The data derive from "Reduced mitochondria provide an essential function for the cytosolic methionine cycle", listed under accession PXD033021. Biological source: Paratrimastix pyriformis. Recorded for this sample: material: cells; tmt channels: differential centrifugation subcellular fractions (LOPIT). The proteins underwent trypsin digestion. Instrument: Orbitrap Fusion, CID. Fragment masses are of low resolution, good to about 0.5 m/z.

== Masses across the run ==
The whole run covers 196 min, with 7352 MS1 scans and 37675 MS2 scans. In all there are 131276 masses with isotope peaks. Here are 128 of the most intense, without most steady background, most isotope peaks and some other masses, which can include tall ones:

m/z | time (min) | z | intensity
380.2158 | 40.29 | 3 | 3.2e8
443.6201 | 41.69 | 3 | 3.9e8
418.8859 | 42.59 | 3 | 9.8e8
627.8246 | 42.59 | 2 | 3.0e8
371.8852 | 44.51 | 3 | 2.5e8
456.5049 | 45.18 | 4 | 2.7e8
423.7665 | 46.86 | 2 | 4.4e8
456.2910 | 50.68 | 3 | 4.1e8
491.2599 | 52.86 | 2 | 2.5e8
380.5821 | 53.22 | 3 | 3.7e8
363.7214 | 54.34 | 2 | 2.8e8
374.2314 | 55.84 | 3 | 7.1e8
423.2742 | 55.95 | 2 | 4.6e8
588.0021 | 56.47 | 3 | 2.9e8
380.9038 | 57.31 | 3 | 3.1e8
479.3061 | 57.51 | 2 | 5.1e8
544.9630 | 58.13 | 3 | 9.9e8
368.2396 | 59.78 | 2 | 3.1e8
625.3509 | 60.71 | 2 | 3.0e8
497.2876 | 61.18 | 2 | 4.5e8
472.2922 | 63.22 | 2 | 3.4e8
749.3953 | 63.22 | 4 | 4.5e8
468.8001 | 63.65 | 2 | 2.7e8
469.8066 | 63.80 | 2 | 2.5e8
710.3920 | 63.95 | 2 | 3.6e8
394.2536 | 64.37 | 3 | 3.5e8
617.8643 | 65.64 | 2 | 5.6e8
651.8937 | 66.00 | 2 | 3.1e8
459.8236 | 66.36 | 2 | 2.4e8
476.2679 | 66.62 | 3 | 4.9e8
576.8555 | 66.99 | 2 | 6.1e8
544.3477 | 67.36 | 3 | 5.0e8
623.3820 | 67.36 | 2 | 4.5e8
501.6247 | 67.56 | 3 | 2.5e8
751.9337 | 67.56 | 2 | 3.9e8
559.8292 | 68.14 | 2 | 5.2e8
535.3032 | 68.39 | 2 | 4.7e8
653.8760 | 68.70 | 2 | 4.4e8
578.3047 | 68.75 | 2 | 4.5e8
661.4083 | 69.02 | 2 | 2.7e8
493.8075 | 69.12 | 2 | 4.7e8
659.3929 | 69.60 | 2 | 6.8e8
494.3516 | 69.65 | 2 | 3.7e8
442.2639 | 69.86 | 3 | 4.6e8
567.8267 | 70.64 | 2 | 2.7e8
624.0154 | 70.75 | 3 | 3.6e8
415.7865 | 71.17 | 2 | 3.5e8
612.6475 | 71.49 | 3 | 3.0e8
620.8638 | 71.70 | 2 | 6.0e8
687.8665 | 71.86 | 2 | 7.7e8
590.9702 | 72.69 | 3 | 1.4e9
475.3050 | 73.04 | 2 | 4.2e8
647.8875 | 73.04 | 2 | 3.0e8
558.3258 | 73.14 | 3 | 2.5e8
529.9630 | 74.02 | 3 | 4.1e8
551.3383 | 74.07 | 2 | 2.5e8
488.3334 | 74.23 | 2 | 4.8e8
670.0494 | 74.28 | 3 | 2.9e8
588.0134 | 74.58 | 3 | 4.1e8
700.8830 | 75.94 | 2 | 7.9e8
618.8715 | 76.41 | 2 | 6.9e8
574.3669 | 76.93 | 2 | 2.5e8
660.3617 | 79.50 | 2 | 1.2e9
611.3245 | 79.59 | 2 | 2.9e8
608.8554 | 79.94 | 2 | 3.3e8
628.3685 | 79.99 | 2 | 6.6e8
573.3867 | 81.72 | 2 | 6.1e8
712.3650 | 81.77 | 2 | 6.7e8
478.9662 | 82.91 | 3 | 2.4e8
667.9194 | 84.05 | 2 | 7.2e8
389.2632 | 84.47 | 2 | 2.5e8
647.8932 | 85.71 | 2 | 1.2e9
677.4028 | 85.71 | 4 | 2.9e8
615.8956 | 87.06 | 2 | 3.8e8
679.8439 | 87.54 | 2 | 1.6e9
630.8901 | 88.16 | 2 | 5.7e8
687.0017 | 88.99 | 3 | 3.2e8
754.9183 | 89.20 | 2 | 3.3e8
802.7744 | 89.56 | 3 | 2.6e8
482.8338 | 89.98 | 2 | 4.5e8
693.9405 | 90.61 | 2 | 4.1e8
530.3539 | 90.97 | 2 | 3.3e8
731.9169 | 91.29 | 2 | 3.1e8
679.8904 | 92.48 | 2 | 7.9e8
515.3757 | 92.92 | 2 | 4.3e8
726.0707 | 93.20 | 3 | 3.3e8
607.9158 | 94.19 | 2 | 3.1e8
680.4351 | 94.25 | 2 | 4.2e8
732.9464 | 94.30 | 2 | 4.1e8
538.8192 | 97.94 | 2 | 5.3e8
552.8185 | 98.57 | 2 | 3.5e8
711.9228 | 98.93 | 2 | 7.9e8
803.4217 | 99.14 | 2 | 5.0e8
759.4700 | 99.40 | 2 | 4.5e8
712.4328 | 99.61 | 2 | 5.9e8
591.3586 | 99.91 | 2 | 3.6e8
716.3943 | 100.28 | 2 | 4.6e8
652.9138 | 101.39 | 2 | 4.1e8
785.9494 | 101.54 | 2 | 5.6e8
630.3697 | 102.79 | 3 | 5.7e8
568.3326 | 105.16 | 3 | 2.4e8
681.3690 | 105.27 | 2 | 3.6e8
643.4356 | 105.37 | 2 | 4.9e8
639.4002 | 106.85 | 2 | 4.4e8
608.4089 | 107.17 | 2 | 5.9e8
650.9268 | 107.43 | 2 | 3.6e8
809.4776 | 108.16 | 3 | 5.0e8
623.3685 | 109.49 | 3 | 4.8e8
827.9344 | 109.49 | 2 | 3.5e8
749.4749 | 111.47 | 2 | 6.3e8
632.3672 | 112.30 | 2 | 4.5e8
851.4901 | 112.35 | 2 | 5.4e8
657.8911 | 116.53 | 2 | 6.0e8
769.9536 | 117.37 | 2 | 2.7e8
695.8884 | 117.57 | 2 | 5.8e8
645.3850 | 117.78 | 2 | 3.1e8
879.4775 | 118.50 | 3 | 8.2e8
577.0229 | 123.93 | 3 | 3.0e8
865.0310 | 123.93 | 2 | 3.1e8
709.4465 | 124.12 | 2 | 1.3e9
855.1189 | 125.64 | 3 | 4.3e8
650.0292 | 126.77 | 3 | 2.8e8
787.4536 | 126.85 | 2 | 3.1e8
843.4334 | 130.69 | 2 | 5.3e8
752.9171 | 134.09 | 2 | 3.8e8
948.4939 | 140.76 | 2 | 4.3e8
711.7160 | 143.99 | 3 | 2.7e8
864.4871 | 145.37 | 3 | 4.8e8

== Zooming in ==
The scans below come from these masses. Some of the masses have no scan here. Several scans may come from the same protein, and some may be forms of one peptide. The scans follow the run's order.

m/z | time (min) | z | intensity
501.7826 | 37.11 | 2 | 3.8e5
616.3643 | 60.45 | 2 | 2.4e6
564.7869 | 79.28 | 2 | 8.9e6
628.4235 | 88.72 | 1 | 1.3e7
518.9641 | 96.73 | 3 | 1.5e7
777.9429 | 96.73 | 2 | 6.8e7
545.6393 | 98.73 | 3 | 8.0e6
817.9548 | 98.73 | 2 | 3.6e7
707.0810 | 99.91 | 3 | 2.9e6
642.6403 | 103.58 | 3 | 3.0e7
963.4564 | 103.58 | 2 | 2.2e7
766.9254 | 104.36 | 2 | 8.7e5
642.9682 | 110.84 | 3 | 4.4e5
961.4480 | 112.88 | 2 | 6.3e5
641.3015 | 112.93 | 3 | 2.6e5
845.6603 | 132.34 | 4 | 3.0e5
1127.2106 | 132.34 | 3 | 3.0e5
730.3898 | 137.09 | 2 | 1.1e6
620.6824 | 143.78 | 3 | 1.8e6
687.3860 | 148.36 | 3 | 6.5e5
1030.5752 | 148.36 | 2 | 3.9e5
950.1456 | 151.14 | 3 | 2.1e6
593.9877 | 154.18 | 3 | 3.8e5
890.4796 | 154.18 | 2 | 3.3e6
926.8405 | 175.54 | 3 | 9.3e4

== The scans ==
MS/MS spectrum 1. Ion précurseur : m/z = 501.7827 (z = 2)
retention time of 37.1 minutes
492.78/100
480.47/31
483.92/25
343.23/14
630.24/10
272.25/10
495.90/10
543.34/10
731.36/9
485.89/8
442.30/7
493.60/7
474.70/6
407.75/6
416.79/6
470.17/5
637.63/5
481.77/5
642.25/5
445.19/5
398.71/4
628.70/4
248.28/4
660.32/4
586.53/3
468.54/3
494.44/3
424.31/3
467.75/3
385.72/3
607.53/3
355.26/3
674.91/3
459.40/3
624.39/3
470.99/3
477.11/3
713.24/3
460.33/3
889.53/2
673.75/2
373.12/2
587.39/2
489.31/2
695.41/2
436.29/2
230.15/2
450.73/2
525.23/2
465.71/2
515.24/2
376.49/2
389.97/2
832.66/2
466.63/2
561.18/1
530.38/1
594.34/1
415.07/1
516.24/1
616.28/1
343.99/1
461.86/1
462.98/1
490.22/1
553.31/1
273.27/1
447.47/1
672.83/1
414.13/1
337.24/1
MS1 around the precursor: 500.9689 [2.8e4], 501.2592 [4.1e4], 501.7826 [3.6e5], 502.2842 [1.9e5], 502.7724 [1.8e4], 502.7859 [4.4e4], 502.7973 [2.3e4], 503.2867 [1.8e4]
Proposed peptides: {"LGTTSTVAPR": "firm, 99%"}
Assignments: 343.23: y3, 543.34: y5, 630.24: y6, 889.53: y9, 373.12: b4, 660.32: b7, 424.31: y4-H2O, 355.26: b4-H2O, 272.25: y2 or b3, 731.36: y7 or b8, 492.78: p-H2O^2+

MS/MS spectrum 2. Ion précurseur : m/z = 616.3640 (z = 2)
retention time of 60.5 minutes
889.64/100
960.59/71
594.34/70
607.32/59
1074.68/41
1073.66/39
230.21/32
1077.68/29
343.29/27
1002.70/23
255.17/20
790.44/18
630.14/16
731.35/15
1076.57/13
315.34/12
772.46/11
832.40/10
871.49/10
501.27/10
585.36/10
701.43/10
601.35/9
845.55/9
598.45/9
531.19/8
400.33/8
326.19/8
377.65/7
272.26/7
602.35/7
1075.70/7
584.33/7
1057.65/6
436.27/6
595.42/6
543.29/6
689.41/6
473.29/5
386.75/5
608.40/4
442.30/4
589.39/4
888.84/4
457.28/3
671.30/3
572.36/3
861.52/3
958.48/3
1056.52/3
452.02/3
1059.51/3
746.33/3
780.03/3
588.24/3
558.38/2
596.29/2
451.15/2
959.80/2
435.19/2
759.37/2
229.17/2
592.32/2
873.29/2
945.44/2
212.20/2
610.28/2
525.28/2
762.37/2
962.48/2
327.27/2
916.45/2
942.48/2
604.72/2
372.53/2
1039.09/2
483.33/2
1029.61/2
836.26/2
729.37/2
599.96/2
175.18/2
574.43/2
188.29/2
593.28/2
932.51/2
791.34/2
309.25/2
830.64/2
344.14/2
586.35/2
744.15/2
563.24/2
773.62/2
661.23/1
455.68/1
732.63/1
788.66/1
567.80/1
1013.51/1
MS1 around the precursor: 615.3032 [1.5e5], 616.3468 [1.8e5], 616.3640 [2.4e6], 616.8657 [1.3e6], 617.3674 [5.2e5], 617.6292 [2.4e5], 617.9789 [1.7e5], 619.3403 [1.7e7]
Proposed peptides: {"[+229.1629]-LGTTSTVAPR": "firm, 99%"}
Assignments: 442.30: y4, 543.29: y5, 630.14: y6, 731.35: y7, 832.40: y8, 400.33: b2, 501.27: b3, 689.41: b5, 790.44: b6, 960.59: b8, 1057.65: b9, 255.17: y2-NH3, 326.19: y3-NH3, 525.28: y5-H2O, 584.33: b4-H2O, 585.36: b4-NH3, 671.30: b5-H2O, 772.46: b6-H2O, 942.48: b8-H2O, 315.34: a1, 473.29: a3, 343.29: b1 or y3, 871.49: b7-H2O or y9-H2O, 889.64: y9 or b7, 607.32: p-H2O^2+, 586.35: b4-NH3 isotope, 773.62: b6-H2O isotope, 791.34: b6 isotope

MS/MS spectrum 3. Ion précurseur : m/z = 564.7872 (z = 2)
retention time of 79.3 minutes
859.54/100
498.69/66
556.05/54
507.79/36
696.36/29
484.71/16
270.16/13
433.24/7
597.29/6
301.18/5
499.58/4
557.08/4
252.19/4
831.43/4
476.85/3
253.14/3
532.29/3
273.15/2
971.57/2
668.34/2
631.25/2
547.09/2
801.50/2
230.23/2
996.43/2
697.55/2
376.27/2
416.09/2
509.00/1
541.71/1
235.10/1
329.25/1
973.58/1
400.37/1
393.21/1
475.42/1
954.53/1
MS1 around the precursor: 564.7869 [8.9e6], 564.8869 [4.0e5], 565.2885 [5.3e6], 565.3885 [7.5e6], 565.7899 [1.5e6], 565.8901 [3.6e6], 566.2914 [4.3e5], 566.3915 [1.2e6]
Proposed peptides: {"[+229.1629]-YGFVYHN": "firm, 99%"}
Assignments: 270.16: y2, 433.24: y3, 532.29: y4, 597.29: b3, 696.36: b4, 859.54: b5, 498.69: b6^2+, 252.19: y2-H2O, 668.34: a4, 831.43: a5, 556.05: p-H2O^2+, 697.55: b4 isotope

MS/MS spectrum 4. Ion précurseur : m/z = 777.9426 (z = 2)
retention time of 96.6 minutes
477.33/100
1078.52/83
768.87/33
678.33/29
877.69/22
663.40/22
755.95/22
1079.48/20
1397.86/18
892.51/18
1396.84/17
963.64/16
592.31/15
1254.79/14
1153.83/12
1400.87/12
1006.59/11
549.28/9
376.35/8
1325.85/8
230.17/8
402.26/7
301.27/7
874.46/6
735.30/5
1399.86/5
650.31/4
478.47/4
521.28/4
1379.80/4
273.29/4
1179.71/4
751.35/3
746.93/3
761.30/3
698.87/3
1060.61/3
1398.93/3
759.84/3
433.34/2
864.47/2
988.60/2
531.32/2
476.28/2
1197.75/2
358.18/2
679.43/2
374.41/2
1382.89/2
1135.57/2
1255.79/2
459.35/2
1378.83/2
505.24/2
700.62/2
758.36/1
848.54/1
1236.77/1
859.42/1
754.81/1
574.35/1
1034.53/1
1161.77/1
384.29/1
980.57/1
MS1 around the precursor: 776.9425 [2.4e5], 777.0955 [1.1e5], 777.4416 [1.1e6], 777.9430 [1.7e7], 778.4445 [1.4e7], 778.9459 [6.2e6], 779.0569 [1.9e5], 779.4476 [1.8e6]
Proposed peptides: {"[+229.1629]-ATFETLADTK[+229.1629]": "firm, 99%"}
Assignments: 376.35: y1, 477.33: y2, 592.31: y3, 663.40: y4, 877.69: y6, 1006.59: y7, 1153.83: y8, 1254.79: y9, 301.27: b1, 402.26: b2, 549.28: b3, 678.33: b4, 892.51: b6, 963.64: b7, 1078.52: b8, 1179.71: b9, 988.60: y7-H2O, 531.32: b3-H2O, 761.30: b5-H2O, 874.46: b6-H2O, 1060.61: b8-H2O, 273.29: a1, 521.28: a3, 650.31: a4, 751.35: a5, 864.47: a6, 768.87: p-H2O^2+, 478.47: y2 isotope, 679.43: b4 isotope, 1079.48: b8 isotope, 1255.79: y9 isotope

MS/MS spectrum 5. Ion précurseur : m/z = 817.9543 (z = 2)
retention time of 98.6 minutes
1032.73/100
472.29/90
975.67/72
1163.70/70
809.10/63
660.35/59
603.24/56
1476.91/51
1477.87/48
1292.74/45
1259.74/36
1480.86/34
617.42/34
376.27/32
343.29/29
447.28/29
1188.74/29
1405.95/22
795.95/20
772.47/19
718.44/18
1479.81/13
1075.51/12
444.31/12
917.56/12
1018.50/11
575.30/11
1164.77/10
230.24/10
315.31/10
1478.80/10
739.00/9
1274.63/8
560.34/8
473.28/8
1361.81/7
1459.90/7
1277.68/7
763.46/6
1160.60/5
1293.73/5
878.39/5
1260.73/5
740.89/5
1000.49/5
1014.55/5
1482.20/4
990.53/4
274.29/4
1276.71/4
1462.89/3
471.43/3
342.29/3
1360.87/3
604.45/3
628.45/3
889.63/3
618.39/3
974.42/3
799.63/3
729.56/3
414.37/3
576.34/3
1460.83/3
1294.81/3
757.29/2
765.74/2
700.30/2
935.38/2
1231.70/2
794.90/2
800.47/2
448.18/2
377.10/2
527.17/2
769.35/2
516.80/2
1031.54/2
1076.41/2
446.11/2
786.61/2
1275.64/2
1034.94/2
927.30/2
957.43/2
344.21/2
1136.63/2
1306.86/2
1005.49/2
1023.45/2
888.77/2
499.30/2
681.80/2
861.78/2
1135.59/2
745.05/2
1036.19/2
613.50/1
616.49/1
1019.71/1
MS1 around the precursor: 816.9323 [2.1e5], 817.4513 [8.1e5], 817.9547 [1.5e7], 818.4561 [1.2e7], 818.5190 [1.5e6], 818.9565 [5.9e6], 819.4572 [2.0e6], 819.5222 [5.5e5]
Proposed peptides: {"[+229.1629]-LEMGPC[+57.0215]TGLAK[+229.1629]": "firm, 99%"}
Assignments: 376.27: y1, 447.28: y2, 560.34: y3, 617.42: y4, 718.44: y5, 878.39: y6, 975.67: y7, 1032.73: y8, 516.80: y8^2+, 1163.70: y9, 1292.74: y10, 343.29: b1, 472.29: b2, 603.24: b3, 660.35: b4, 757.29: b5, 917.56: b6, 1018.50: b7, 1075.51: b8, 1188.74: b9, 1259.74: b10, 1014.55: y8-H2O, 1274.63: y10-H2O, 1000.49: b7-H2O, 315.31: a1, 444.31: a2, 575.30: a3, 990.53: a7, 1160.60: a9, 1231.70: a10, 809.10: p-H2O^2+, 377.10: y1 isotope, 448.18: y2 isotope, 473.28: b2 isotope, 618.39: y4 isotope, 1076.41: b8 isotope, 1164.77: y9 isotope, 1260.73: b10 isotope, 1293.73: y10 isotope

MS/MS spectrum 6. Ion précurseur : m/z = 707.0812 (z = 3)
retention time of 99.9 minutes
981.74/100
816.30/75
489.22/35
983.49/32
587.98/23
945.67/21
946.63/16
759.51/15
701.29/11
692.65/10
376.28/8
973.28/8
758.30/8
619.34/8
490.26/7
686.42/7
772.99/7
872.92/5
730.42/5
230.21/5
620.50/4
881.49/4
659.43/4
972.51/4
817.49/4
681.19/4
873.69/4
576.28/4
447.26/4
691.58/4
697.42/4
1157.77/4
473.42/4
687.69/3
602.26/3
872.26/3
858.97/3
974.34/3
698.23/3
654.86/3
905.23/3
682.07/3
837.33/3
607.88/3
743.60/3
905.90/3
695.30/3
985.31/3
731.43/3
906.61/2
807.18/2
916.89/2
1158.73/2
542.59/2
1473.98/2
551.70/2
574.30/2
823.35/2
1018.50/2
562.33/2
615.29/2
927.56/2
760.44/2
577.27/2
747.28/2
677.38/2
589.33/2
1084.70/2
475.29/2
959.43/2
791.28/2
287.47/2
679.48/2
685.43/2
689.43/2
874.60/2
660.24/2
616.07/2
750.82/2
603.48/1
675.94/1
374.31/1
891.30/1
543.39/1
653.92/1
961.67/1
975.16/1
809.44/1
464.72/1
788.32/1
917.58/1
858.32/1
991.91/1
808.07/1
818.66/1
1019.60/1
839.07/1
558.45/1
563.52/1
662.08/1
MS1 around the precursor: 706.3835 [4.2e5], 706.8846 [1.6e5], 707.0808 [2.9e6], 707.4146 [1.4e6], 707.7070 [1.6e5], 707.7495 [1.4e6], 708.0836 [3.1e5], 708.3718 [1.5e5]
Proposed peptides: {"[+229.1629]-GSDLGVFLRPTQGSVK[+229.1629]": "firm, 99%"}
Assignments: 376.28: y1, 562.33: y3, 619.34: y4, 945.67: y7, 473.42: y7^2+, 607.88: y9^2+, 759.51: y12^2+, 816.30: y13^2+, 489.22: b3, 659.43: b5, 758.30: b6, 1018.50: b8, 587.98: b9^2+, 701.29: p-H2O^3+, 490.26: b3 isotope, 660.24: b5 isotope, 946.63: y7 isotope, 1019.60: b8 isotope

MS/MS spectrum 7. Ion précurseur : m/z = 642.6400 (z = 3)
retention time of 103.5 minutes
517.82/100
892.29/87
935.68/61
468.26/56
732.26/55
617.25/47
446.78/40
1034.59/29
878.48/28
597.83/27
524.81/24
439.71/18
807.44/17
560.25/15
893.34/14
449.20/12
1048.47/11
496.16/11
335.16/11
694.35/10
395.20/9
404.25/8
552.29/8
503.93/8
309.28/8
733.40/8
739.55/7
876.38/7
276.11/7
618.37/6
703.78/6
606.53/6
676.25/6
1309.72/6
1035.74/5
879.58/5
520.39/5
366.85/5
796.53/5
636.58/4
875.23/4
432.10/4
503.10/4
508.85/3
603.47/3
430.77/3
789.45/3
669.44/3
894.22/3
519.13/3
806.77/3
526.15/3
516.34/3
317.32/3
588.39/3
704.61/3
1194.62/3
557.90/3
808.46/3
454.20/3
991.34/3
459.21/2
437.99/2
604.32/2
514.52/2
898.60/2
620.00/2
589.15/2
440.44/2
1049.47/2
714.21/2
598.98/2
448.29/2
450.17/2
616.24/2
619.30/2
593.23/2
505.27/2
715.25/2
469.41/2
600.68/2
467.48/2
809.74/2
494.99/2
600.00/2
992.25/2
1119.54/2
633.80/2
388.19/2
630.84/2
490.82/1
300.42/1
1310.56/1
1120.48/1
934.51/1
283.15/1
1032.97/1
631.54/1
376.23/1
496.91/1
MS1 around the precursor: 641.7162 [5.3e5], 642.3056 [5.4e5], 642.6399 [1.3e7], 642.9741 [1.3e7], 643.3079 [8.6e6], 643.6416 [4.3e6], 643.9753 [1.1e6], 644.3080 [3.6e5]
Proposed peptides: {"[+229.1629]-FDTTLAGVC[+57.0215]DPANC[+57.0215]R": "firm, 99%"}
Assignments: 335.16: y2, 449.20: y3, 617.25: y5, 309.28: y5^2+, 732.26: y6, 892.29: y7, 446.78: y7^2+, 991.34: y8, 496.16: y8^2+, 1048.47: y9, 524.81: y9^2+, 560.25: y10^2+, 694.35: b4, 807.44: b5, 404.25: b5^2+, 878.48: b6, 439.71: b6^2+, 935.68: b7, 468.26: b7^2+, 1034.59: b8, 517.82: b8^2+, 1194.62: b9, 597.83: b9^2+, 1309.72: b10, 739.55: b12^2+, 796.53: b13^2+, 876.38: b14^2+, 789.45: b5-H2O, 459.21: b7-H2O^2+, 450.17: y3 isotope, 618.37: y5 isotope, 733.40: y6 isotope, 808.46: b5 isotope, 879.58: b6 isotope, 893.34: y7 isotope, 992.25: y8 isotope, 1035.74: b8 isotope, 1049.47: y9 isotope, 1310.56: b10 isotope

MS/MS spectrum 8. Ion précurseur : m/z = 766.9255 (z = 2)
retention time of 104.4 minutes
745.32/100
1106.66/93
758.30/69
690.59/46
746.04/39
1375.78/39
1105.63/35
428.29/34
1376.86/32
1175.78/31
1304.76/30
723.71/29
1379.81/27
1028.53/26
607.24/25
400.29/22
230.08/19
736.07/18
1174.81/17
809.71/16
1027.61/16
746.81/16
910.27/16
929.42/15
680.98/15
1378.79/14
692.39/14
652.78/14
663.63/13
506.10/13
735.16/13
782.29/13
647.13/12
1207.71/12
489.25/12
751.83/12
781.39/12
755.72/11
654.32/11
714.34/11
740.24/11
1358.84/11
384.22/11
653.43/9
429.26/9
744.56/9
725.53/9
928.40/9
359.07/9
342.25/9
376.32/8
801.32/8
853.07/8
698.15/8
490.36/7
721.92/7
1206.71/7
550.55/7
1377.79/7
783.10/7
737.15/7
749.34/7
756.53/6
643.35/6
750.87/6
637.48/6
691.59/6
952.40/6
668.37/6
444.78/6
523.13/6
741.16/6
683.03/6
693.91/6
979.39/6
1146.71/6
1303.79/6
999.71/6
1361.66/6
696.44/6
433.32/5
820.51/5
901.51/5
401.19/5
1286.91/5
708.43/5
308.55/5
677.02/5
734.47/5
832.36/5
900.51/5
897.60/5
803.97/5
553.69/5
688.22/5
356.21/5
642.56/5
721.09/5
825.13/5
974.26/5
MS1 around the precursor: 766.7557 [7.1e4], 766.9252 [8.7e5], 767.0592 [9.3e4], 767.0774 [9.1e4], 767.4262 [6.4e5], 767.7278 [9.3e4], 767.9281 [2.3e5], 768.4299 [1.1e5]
Proposed peptides: {"[+229.1629]-PTPGAAGFVFPSR": "firm, 99%"}
Assignments: 1105.63: y11, 1206.71: y12, 428.29: b2, 653.43: b5, 781.39: b7, 1027.61: b9, 1174.81: b10, 1358.84: b12, 342.25: y3-NH3, 489.25: y4-NH3, 734.47: y6-H2O, 400.29: a2, 696.44: a6, 900.51: a8, 999.71: a9, 1146.71: a10, 758.30: p-H2O^2+, 429.26: b2 isotope

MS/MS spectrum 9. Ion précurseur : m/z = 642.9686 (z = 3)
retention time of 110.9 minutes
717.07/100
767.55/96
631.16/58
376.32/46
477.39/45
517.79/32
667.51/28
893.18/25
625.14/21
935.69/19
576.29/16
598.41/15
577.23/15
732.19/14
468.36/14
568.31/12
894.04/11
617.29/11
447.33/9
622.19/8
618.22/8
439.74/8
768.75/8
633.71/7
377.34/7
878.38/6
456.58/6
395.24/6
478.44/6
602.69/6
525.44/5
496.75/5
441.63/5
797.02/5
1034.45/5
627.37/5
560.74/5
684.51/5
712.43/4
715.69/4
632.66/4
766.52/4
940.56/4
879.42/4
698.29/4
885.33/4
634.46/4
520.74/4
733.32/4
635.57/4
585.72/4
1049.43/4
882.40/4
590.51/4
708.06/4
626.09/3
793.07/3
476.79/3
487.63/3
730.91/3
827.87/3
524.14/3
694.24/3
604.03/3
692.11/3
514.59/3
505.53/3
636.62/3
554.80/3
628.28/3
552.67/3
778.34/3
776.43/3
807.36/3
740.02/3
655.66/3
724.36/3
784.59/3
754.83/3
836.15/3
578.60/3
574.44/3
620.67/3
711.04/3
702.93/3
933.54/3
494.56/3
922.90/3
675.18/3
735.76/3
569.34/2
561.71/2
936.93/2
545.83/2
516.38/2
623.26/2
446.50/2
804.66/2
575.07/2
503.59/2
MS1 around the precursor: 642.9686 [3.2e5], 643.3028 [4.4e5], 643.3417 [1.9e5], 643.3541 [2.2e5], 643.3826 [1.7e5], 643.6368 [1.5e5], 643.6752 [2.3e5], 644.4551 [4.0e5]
Against scan 7, the neutral mass is about 0.99 Da heavier. Shared peaks include scan 7's b7, b7^2+ and b8^2+.
Proposed peptides: {"[+229.1629]-FDTTLAGVC[+57.0215]DPAN[+0.9840]C[+57.0215]R": "fair, 75%"}
Assignments: 893.18: y7, 447.33: y7^2+, 1049.43: y9, 617.29: y11^2+, 935.69: b7, 468.36: b7^2+, 517.79: b8^2+, 894.04: y7 isotope

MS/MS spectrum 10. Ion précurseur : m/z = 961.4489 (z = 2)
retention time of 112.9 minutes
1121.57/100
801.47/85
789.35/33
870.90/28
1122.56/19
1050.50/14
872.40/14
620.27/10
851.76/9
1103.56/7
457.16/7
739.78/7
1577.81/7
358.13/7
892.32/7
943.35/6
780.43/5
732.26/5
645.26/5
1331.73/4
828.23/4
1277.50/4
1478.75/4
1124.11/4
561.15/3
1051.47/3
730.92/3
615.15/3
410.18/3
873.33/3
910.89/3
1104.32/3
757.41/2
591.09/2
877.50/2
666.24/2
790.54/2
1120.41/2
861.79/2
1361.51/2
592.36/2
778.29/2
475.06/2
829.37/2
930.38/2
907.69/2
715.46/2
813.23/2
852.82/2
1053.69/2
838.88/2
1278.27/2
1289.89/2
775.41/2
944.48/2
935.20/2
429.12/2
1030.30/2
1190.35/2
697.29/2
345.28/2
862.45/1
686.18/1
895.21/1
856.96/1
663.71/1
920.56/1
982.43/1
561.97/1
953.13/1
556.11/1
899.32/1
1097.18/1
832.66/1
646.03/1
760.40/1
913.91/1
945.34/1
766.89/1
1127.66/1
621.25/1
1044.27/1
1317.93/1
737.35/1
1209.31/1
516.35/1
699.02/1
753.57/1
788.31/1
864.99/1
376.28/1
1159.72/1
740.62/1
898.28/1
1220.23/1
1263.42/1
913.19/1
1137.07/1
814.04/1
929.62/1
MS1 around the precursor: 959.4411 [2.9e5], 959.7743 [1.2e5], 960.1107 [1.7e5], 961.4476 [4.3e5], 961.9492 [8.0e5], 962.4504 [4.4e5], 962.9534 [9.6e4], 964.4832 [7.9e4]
Proposed peptides: {"[+229.1629]-AQSESC[+57.0215]ASAPLM[+15.9949]VYY": "firm, 99%"}
Assignments: 591.09: y4, 801.47: y6, 872.40: y7, 1277.50: y11, 645.26: b4, 732.26: b5, 892.32: b6, 1050.50: b8, 1121.57: b9, 1331.73: b11, 1478.75: b12, 1577.81: b13, 715.46: b5-NH3, 1103.56: b9-H2O, 873.33: y7 isotope, 1051.47: b8 isotope, 1122.56: b9 isotope

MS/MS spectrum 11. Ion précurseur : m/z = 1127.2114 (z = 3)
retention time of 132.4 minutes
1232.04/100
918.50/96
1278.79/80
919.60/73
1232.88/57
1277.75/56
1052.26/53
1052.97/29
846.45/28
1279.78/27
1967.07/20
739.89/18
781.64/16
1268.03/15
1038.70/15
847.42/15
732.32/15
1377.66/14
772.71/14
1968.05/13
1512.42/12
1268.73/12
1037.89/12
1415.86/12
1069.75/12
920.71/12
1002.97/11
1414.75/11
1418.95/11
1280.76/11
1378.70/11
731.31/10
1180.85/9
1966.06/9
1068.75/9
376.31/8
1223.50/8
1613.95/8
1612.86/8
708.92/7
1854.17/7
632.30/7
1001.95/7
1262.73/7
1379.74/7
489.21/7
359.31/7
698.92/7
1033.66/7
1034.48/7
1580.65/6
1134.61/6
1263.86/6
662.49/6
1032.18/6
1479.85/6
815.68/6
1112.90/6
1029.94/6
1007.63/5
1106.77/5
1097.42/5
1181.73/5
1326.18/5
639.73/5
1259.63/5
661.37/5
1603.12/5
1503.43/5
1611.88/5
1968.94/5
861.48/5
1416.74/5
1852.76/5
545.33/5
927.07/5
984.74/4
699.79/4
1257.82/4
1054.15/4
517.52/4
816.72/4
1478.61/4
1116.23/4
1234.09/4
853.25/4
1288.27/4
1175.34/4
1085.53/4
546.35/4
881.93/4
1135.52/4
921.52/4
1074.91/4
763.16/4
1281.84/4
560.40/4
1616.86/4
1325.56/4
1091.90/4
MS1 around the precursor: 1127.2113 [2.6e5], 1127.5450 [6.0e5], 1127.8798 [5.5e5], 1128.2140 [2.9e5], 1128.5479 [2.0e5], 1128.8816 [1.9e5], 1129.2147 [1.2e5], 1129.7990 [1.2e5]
Proposed peptides: {"[+229.1629]-EWSVDC[+57.0215]QQDTTC[+57.0215]LLHPFDPC[+57.0215]TALK[+229.1629]": "firm, 99%"}
Assignments: 376.31: y1, 560.40: y3, 661.37: y4, 918.50: y6, 1033.66: y7, 1180.85: y8, 1277.75: y9, 1414.75: y10, 1268.03: y19^2+, 545.33: b2, 632.30: b3, 731.31: b4, 846.45: b5, 1134.61: b7, 1262.73: b8, 1377.66: b9, 1478.61: b10, 739.89: b10^2+, 1852.76: b13, 927.07: b13^2+, 1966.06: b14, 1052.26: b15^2+, 1232.04: b18^2+, 847.42: b5 isotope, 1135.52: b7 isotope, 1181.73: y8 isotope, 1263.86: b8 isotope, 1378.70: b9 isotope, 1415.86: y10 isotope

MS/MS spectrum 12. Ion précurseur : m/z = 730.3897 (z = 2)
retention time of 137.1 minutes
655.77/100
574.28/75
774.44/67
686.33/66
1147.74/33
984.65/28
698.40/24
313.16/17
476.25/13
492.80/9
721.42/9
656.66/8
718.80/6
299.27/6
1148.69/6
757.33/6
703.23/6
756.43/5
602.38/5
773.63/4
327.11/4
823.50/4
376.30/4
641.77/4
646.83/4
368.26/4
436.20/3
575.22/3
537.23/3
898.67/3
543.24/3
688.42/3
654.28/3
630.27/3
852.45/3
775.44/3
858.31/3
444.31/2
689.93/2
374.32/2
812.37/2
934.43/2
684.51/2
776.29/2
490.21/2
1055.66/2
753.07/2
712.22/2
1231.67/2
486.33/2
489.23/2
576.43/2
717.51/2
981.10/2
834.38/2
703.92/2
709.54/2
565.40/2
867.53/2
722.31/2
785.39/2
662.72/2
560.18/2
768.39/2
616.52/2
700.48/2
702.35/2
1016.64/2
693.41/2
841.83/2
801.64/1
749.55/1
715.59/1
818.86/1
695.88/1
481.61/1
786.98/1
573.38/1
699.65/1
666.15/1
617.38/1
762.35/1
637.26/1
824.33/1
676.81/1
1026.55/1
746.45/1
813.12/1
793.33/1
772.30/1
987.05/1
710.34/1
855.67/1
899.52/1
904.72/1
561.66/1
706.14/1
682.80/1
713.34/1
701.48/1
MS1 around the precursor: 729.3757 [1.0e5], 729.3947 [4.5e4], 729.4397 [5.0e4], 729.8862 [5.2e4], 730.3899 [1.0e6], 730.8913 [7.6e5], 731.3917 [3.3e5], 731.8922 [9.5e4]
Proposed peptides: {"[+229.1629]-TISATAPIYYM": "firm, 99%"}
Assignments: 313.16: y2, 476.25: y3, 686.33: y5, 757.33: y6, 444.31: b2, 602.38: b4, 774.44: b6, 984.65: b8, 1147.74: b9, 756.43: b6-H2O, 721.42: p-H2O^2+, 775.44: b6 isotope, 1148.69: b9 isotope

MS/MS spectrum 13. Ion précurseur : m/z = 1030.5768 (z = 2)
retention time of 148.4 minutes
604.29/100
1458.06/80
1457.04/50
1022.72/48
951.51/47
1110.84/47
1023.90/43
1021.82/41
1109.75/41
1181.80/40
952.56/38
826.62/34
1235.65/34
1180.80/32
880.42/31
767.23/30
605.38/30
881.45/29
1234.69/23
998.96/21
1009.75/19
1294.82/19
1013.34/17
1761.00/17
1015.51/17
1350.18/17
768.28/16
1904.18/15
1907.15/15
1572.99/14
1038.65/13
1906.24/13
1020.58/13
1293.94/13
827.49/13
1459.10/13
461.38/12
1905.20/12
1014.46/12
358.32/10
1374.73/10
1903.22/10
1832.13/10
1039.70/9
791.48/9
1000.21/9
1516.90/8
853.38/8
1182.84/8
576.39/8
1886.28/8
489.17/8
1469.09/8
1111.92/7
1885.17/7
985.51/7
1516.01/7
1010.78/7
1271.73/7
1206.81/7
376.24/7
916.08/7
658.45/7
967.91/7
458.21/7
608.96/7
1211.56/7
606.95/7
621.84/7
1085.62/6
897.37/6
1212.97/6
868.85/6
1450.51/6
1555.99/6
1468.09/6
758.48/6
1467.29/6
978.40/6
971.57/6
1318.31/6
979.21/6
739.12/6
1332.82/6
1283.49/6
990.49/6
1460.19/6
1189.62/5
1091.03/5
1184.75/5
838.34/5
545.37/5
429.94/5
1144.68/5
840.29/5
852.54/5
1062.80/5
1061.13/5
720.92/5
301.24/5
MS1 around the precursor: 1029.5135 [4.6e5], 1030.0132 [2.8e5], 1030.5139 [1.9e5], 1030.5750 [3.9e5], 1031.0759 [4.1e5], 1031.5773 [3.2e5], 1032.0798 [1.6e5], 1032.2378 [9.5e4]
Proposed peptides: {"[+229.1629]-AGMDYLASPVPALSLGLR": "firm, 99%"}
Assignments: 545.37: y5, 658.45: y6, 826.62: y8, 1022.72: y10, 1109.75: y11, 1180.80: y12, 1293.94: y13, 1457.04: y14, 301.24: b1, 358.32: b2, 604.29: b4, 880.42: b6, 951.51: b7, 1038.65: b8, 1234.69: b10, 1516.01: b13, 1020.58: b8-H2O, 461.38: a3, 576.39: a4, 852.54: a6, 1021.82: p-H2O^2+, 605.38: b4 isotope, 827.49: y8 isotope, 1039.70: b8 isotope, 1516.90: b13 isotope

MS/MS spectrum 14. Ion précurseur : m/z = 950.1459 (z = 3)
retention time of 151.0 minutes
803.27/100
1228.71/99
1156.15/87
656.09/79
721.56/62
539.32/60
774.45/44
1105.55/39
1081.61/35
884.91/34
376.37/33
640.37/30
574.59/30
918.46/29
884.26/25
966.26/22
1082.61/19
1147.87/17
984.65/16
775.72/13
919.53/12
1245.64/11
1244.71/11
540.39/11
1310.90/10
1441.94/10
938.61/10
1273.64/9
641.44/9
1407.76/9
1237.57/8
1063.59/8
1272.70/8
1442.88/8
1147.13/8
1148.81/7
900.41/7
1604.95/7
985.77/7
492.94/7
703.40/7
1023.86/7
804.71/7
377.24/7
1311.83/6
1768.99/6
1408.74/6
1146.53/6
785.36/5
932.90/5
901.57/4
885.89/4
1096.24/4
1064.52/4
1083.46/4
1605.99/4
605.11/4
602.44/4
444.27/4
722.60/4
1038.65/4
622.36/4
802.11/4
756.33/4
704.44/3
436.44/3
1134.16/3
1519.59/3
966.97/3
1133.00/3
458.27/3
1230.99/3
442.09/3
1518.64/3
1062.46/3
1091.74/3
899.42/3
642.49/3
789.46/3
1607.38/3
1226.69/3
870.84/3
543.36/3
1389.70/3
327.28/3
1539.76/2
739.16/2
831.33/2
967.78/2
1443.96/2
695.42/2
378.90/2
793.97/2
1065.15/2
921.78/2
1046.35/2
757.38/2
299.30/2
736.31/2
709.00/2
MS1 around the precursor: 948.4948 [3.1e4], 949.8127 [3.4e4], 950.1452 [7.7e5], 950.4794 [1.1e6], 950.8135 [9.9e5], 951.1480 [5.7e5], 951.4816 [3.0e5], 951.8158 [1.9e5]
Against scan 12, the neutral mass is about 1388.65 Da heavier. The peaks in common include that scan's b2, b4, b6, b8 and b9.
Proposed peptides: {"[+229.1629]-TISATAPIYYMYYYDYTYK[+229.1629]": "firm, 99%"}
Assignments: 376.37: y1, 539.32: y2, 640.37: y3, 918.46: y5, 1081.61: y6, 1244.71: y7, 1407.76: y8, 932.90: y11^2+, 444.27: b2, 602.44: b4, 703.40: b5, 774.45: b6, 984.65: b8, 1147.87: b9, 574.59: b9^2+, 1310.90: b10, 656.09: b10^2+, 1441.94: b11, 721.56: b11^2+, 1604.95: b12, 884.91: b13^2+, 966.26: b14^2+, 1237.57: b18^2+, 1063.59: y6-H2O, 1226.69: y7-H2O, 1389.70: y8-H2O, 803.27: b12^2+ or y4, 377.24: y1 isotope, 540.39: y2 isotope, 641.44: y3 isotope, 919.53: y5 isotope, 985.77: b8 isotope, 1082.61: y6 isotope, 1148.81: b9 isotope, 1311.83: b10 isotope, 1408.74: y8 isotope, 1442.88: b11 isotope, 1605.99: b12 isotope

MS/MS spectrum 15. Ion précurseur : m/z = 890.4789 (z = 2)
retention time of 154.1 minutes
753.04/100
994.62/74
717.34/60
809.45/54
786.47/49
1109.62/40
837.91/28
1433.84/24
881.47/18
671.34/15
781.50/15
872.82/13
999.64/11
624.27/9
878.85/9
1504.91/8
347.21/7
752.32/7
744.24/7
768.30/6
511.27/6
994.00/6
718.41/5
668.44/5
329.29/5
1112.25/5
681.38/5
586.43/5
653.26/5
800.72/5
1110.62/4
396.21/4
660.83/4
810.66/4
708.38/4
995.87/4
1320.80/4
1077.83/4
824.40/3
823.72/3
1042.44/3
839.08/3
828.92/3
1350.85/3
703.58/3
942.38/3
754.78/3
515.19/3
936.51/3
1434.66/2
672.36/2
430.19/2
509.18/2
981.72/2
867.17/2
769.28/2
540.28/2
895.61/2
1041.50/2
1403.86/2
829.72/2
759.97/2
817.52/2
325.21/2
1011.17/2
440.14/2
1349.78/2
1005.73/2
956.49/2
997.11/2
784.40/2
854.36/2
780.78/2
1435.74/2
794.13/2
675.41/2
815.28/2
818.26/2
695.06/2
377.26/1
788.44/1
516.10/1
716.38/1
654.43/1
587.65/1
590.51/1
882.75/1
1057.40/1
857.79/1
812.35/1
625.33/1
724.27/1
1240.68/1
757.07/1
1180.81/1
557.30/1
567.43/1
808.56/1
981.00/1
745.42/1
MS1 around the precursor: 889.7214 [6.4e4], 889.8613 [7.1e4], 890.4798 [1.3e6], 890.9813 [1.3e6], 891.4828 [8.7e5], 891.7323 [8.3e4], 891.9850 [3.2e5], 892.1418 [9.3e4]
Proposed peptides: {"[+229.1629]-FYQINVDPNIALGS": "firm, 99%"}
Assignments: 347.21: y4, 671.34: y7, 786.47: y8, 999.64: y10, 540.28: b2, 668.44: b3, 781.50: b4, 895.61: b5, 994.62: b6, 1109.62: b7, 1320.80: b9, 1433.84: b10, 1504.91: b11, 329.29: y4-H2O, 881.47: p-H2O^2+, 672.36: y7 isotope, 1110.62: b7 isotope, 1434.66: b10 isotope

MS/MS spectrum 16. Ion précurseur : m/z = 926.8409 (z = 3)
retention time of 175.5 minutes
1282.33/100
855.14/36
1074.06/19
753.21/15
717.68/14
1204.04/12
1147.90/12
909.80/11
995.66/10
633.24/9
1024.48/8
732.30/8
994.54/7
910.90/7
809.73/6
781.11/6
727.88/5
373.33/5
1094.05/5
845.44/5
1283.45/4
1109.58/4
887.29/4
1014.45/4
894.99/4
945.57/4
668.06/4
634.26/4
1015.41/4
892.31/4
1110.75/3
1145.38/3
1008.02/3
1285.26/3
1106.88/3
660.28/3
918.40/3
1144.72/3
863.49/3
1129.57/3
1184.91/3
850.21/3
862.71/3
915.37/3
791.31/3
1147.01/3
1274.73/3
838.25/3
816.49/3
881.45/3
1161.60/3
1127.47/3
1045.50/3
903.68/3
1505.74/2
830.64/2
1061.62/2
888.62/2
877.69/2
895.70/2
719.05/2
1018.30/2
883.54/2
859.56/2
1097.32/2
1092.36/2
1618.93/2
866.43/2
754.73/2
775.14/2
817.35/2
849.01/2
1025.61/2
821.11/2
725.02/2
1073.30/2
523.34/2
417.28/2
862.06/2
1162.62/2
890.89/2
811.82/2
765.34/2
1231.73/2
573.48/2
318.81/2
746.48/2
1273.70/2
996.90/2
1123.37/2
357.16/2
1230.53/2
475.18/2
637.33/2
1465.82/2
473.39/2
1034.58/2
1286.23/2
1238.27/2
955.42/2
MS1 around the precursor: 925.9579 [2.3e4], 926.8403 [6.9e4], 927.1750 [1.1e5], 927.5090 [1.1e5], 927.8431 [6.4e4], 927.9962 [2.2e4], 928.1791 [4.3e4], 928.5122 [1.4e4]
Proposed peptides: {"[+229.1629]-FYQINVDPNIALGSDLGVFLRPT": "good, 90%"}
Assignments: 633.24: y5, 732.30: y6, 1161.60: y11, 1274.73: y12, 994.54: b6, 1109.58: b7, 717.68: b10^2+, 881.45: b14^2+, 995.66: b16^2+, 1074.06: b18^2+, 1147.01: b19^2+, 1204.04: b20^2+, 753.21: b11^2+ or a4, 634.26: y5 isotope, 1110.75: b7 isotope, 1162.62: y11 isotope

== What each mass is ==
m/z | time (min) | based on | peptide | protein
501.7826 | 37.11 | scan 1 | LGTTSTVAPR | Tenascin (A0ABQ8UT77)
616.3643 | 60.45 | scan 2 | [+229.1629]-LGTTSTVAPR | Tenascin (A0ABQ8UT77)
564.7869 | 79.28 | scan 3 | [+229.1629]-YGFVYHN | Tenascin (A0ABQ8UT77)
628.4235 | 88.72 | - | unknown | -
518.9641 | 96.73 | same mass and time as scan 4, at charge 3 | [+229.1629]-ATFETLADTK[+229.1629] | Tenascin (A0ABQ8UT77)
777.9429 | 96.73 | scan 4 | [+229.1629]-ATFETLADTK[+229.1629] | Tenascin (A0ABQ8UT77)
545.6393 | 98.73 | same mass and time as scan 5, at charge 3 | [+229.1629]-LEMGPC[+57.0215]TGLAK[+229.1629] | Tenascin (A0ABQ8UT77)
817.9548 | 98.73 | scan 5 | [+229.1629]-LEMGPC[+57.0215]TGLAK[+229.1629] | Tenascin (A0ABQ8UT77)
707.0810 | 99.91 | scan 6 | [+229.1629]-GSDLGVFLRPTQGSVK[+229.1629] | Tenascin (A0ABQ8UT77)
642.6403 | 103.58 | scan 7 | [+229.1629]-FDTTLAGVC[+57.0215]DPANC[+57.0215]R | Tenascin (A0ABQ8UT77)
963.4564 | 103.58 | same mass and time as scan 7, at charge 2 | [+229.1629]-FDTTLAGVC[+57.0215]DPANC[+57.0215]R | Tenascin (A0ABQ8UT77)
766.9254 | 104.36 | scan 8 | [+229.1629]-PTPGAAGFVFPSR | Tenascin (A0ABQ8UT77)
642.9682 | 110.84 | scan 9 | [+229.1629]-FDTTLAGVC[+57.0215]DPAN[+0.9840]C[+57.0215]R (uncertain) | Tenascin (A0ABQ8UT77), if the peptide is right
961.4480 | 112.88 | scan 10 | [+229.1629]-AQSESC[+57.0215]ASAPLM[+15.9949]VYY | Tenascin (A0ABQ8UT77)
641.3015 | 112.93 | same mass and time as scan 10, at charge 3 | [+229.1629]-AQSESC[+57.0215]ASAPLM[+15.9949]VYY | Tenascin (A0ABQ8UT77)
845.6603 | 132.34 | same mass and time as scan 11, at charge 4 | [+229.1629]-EWSVDC[+57.0215]QQDTTC[+57.0215]LLHPFDPC[+57.0215]TALK[+229.1629] | Tenascin (A0ABQ8UT77)
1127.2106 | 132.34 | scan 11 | [+229.1629]-EWSVDC[+57.0215]QQDTTC[+57.0215]LLHPFDPC[+57.0215]TALK[+229.1629] | Tenascin (A0ABQ8UT77)
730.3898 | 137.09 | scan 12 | [+229.1629]-TISATAPIYYM | Tenascin (A0ABQ8UT77)
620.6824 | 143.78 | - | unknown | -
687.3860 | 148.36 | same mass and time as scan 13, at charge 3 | [+229.1629]-AGMDYLASPVPALSLGLR | Tenascin (A0ABQ8UT77)
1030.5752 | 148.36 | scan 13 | [+229.1629]-AGMDYLASPVPALSLGLR | Tenascin (A0ABQ8UT77)
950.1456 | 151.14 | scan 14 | [+229.1629]-TISATAPIYYMYYYDYTYK[+229.1629] | Tenascin (A0ABQ8UT77)
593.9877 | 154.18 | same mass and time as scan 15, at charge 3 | [+229.1629]-FYQINVDPNIALGS | Tenascin (A0ABQ8UT77)
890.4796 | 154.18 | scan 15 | [+229.1629]-FYQINVDPNIALGS | Tenascin (A0ABQ8UT77)
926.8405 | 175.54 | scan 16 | [+229.1629]-FYQINVDPNIALGSDLGVFLRPT | Tenascin (A0ABQ8UT77)

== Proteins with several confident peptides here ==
- Scans 1, 2, 3, 4, 5, 6, 7, 8, 10, 11, 12, 13, 14, 15 and 16: 14 peptides of Tenascin (PAPYR_951, A0ABQ8UT77). These scans cover residues 1079-1093, 1614-1624, 1654-1663, 1676-1703, 1718-1741, 1775-1793, 1866-1883, 1935-1944, 1955-1967, 2039-2045 and 2073-2087 of its 3574 residues. Scan 9 may belong here too.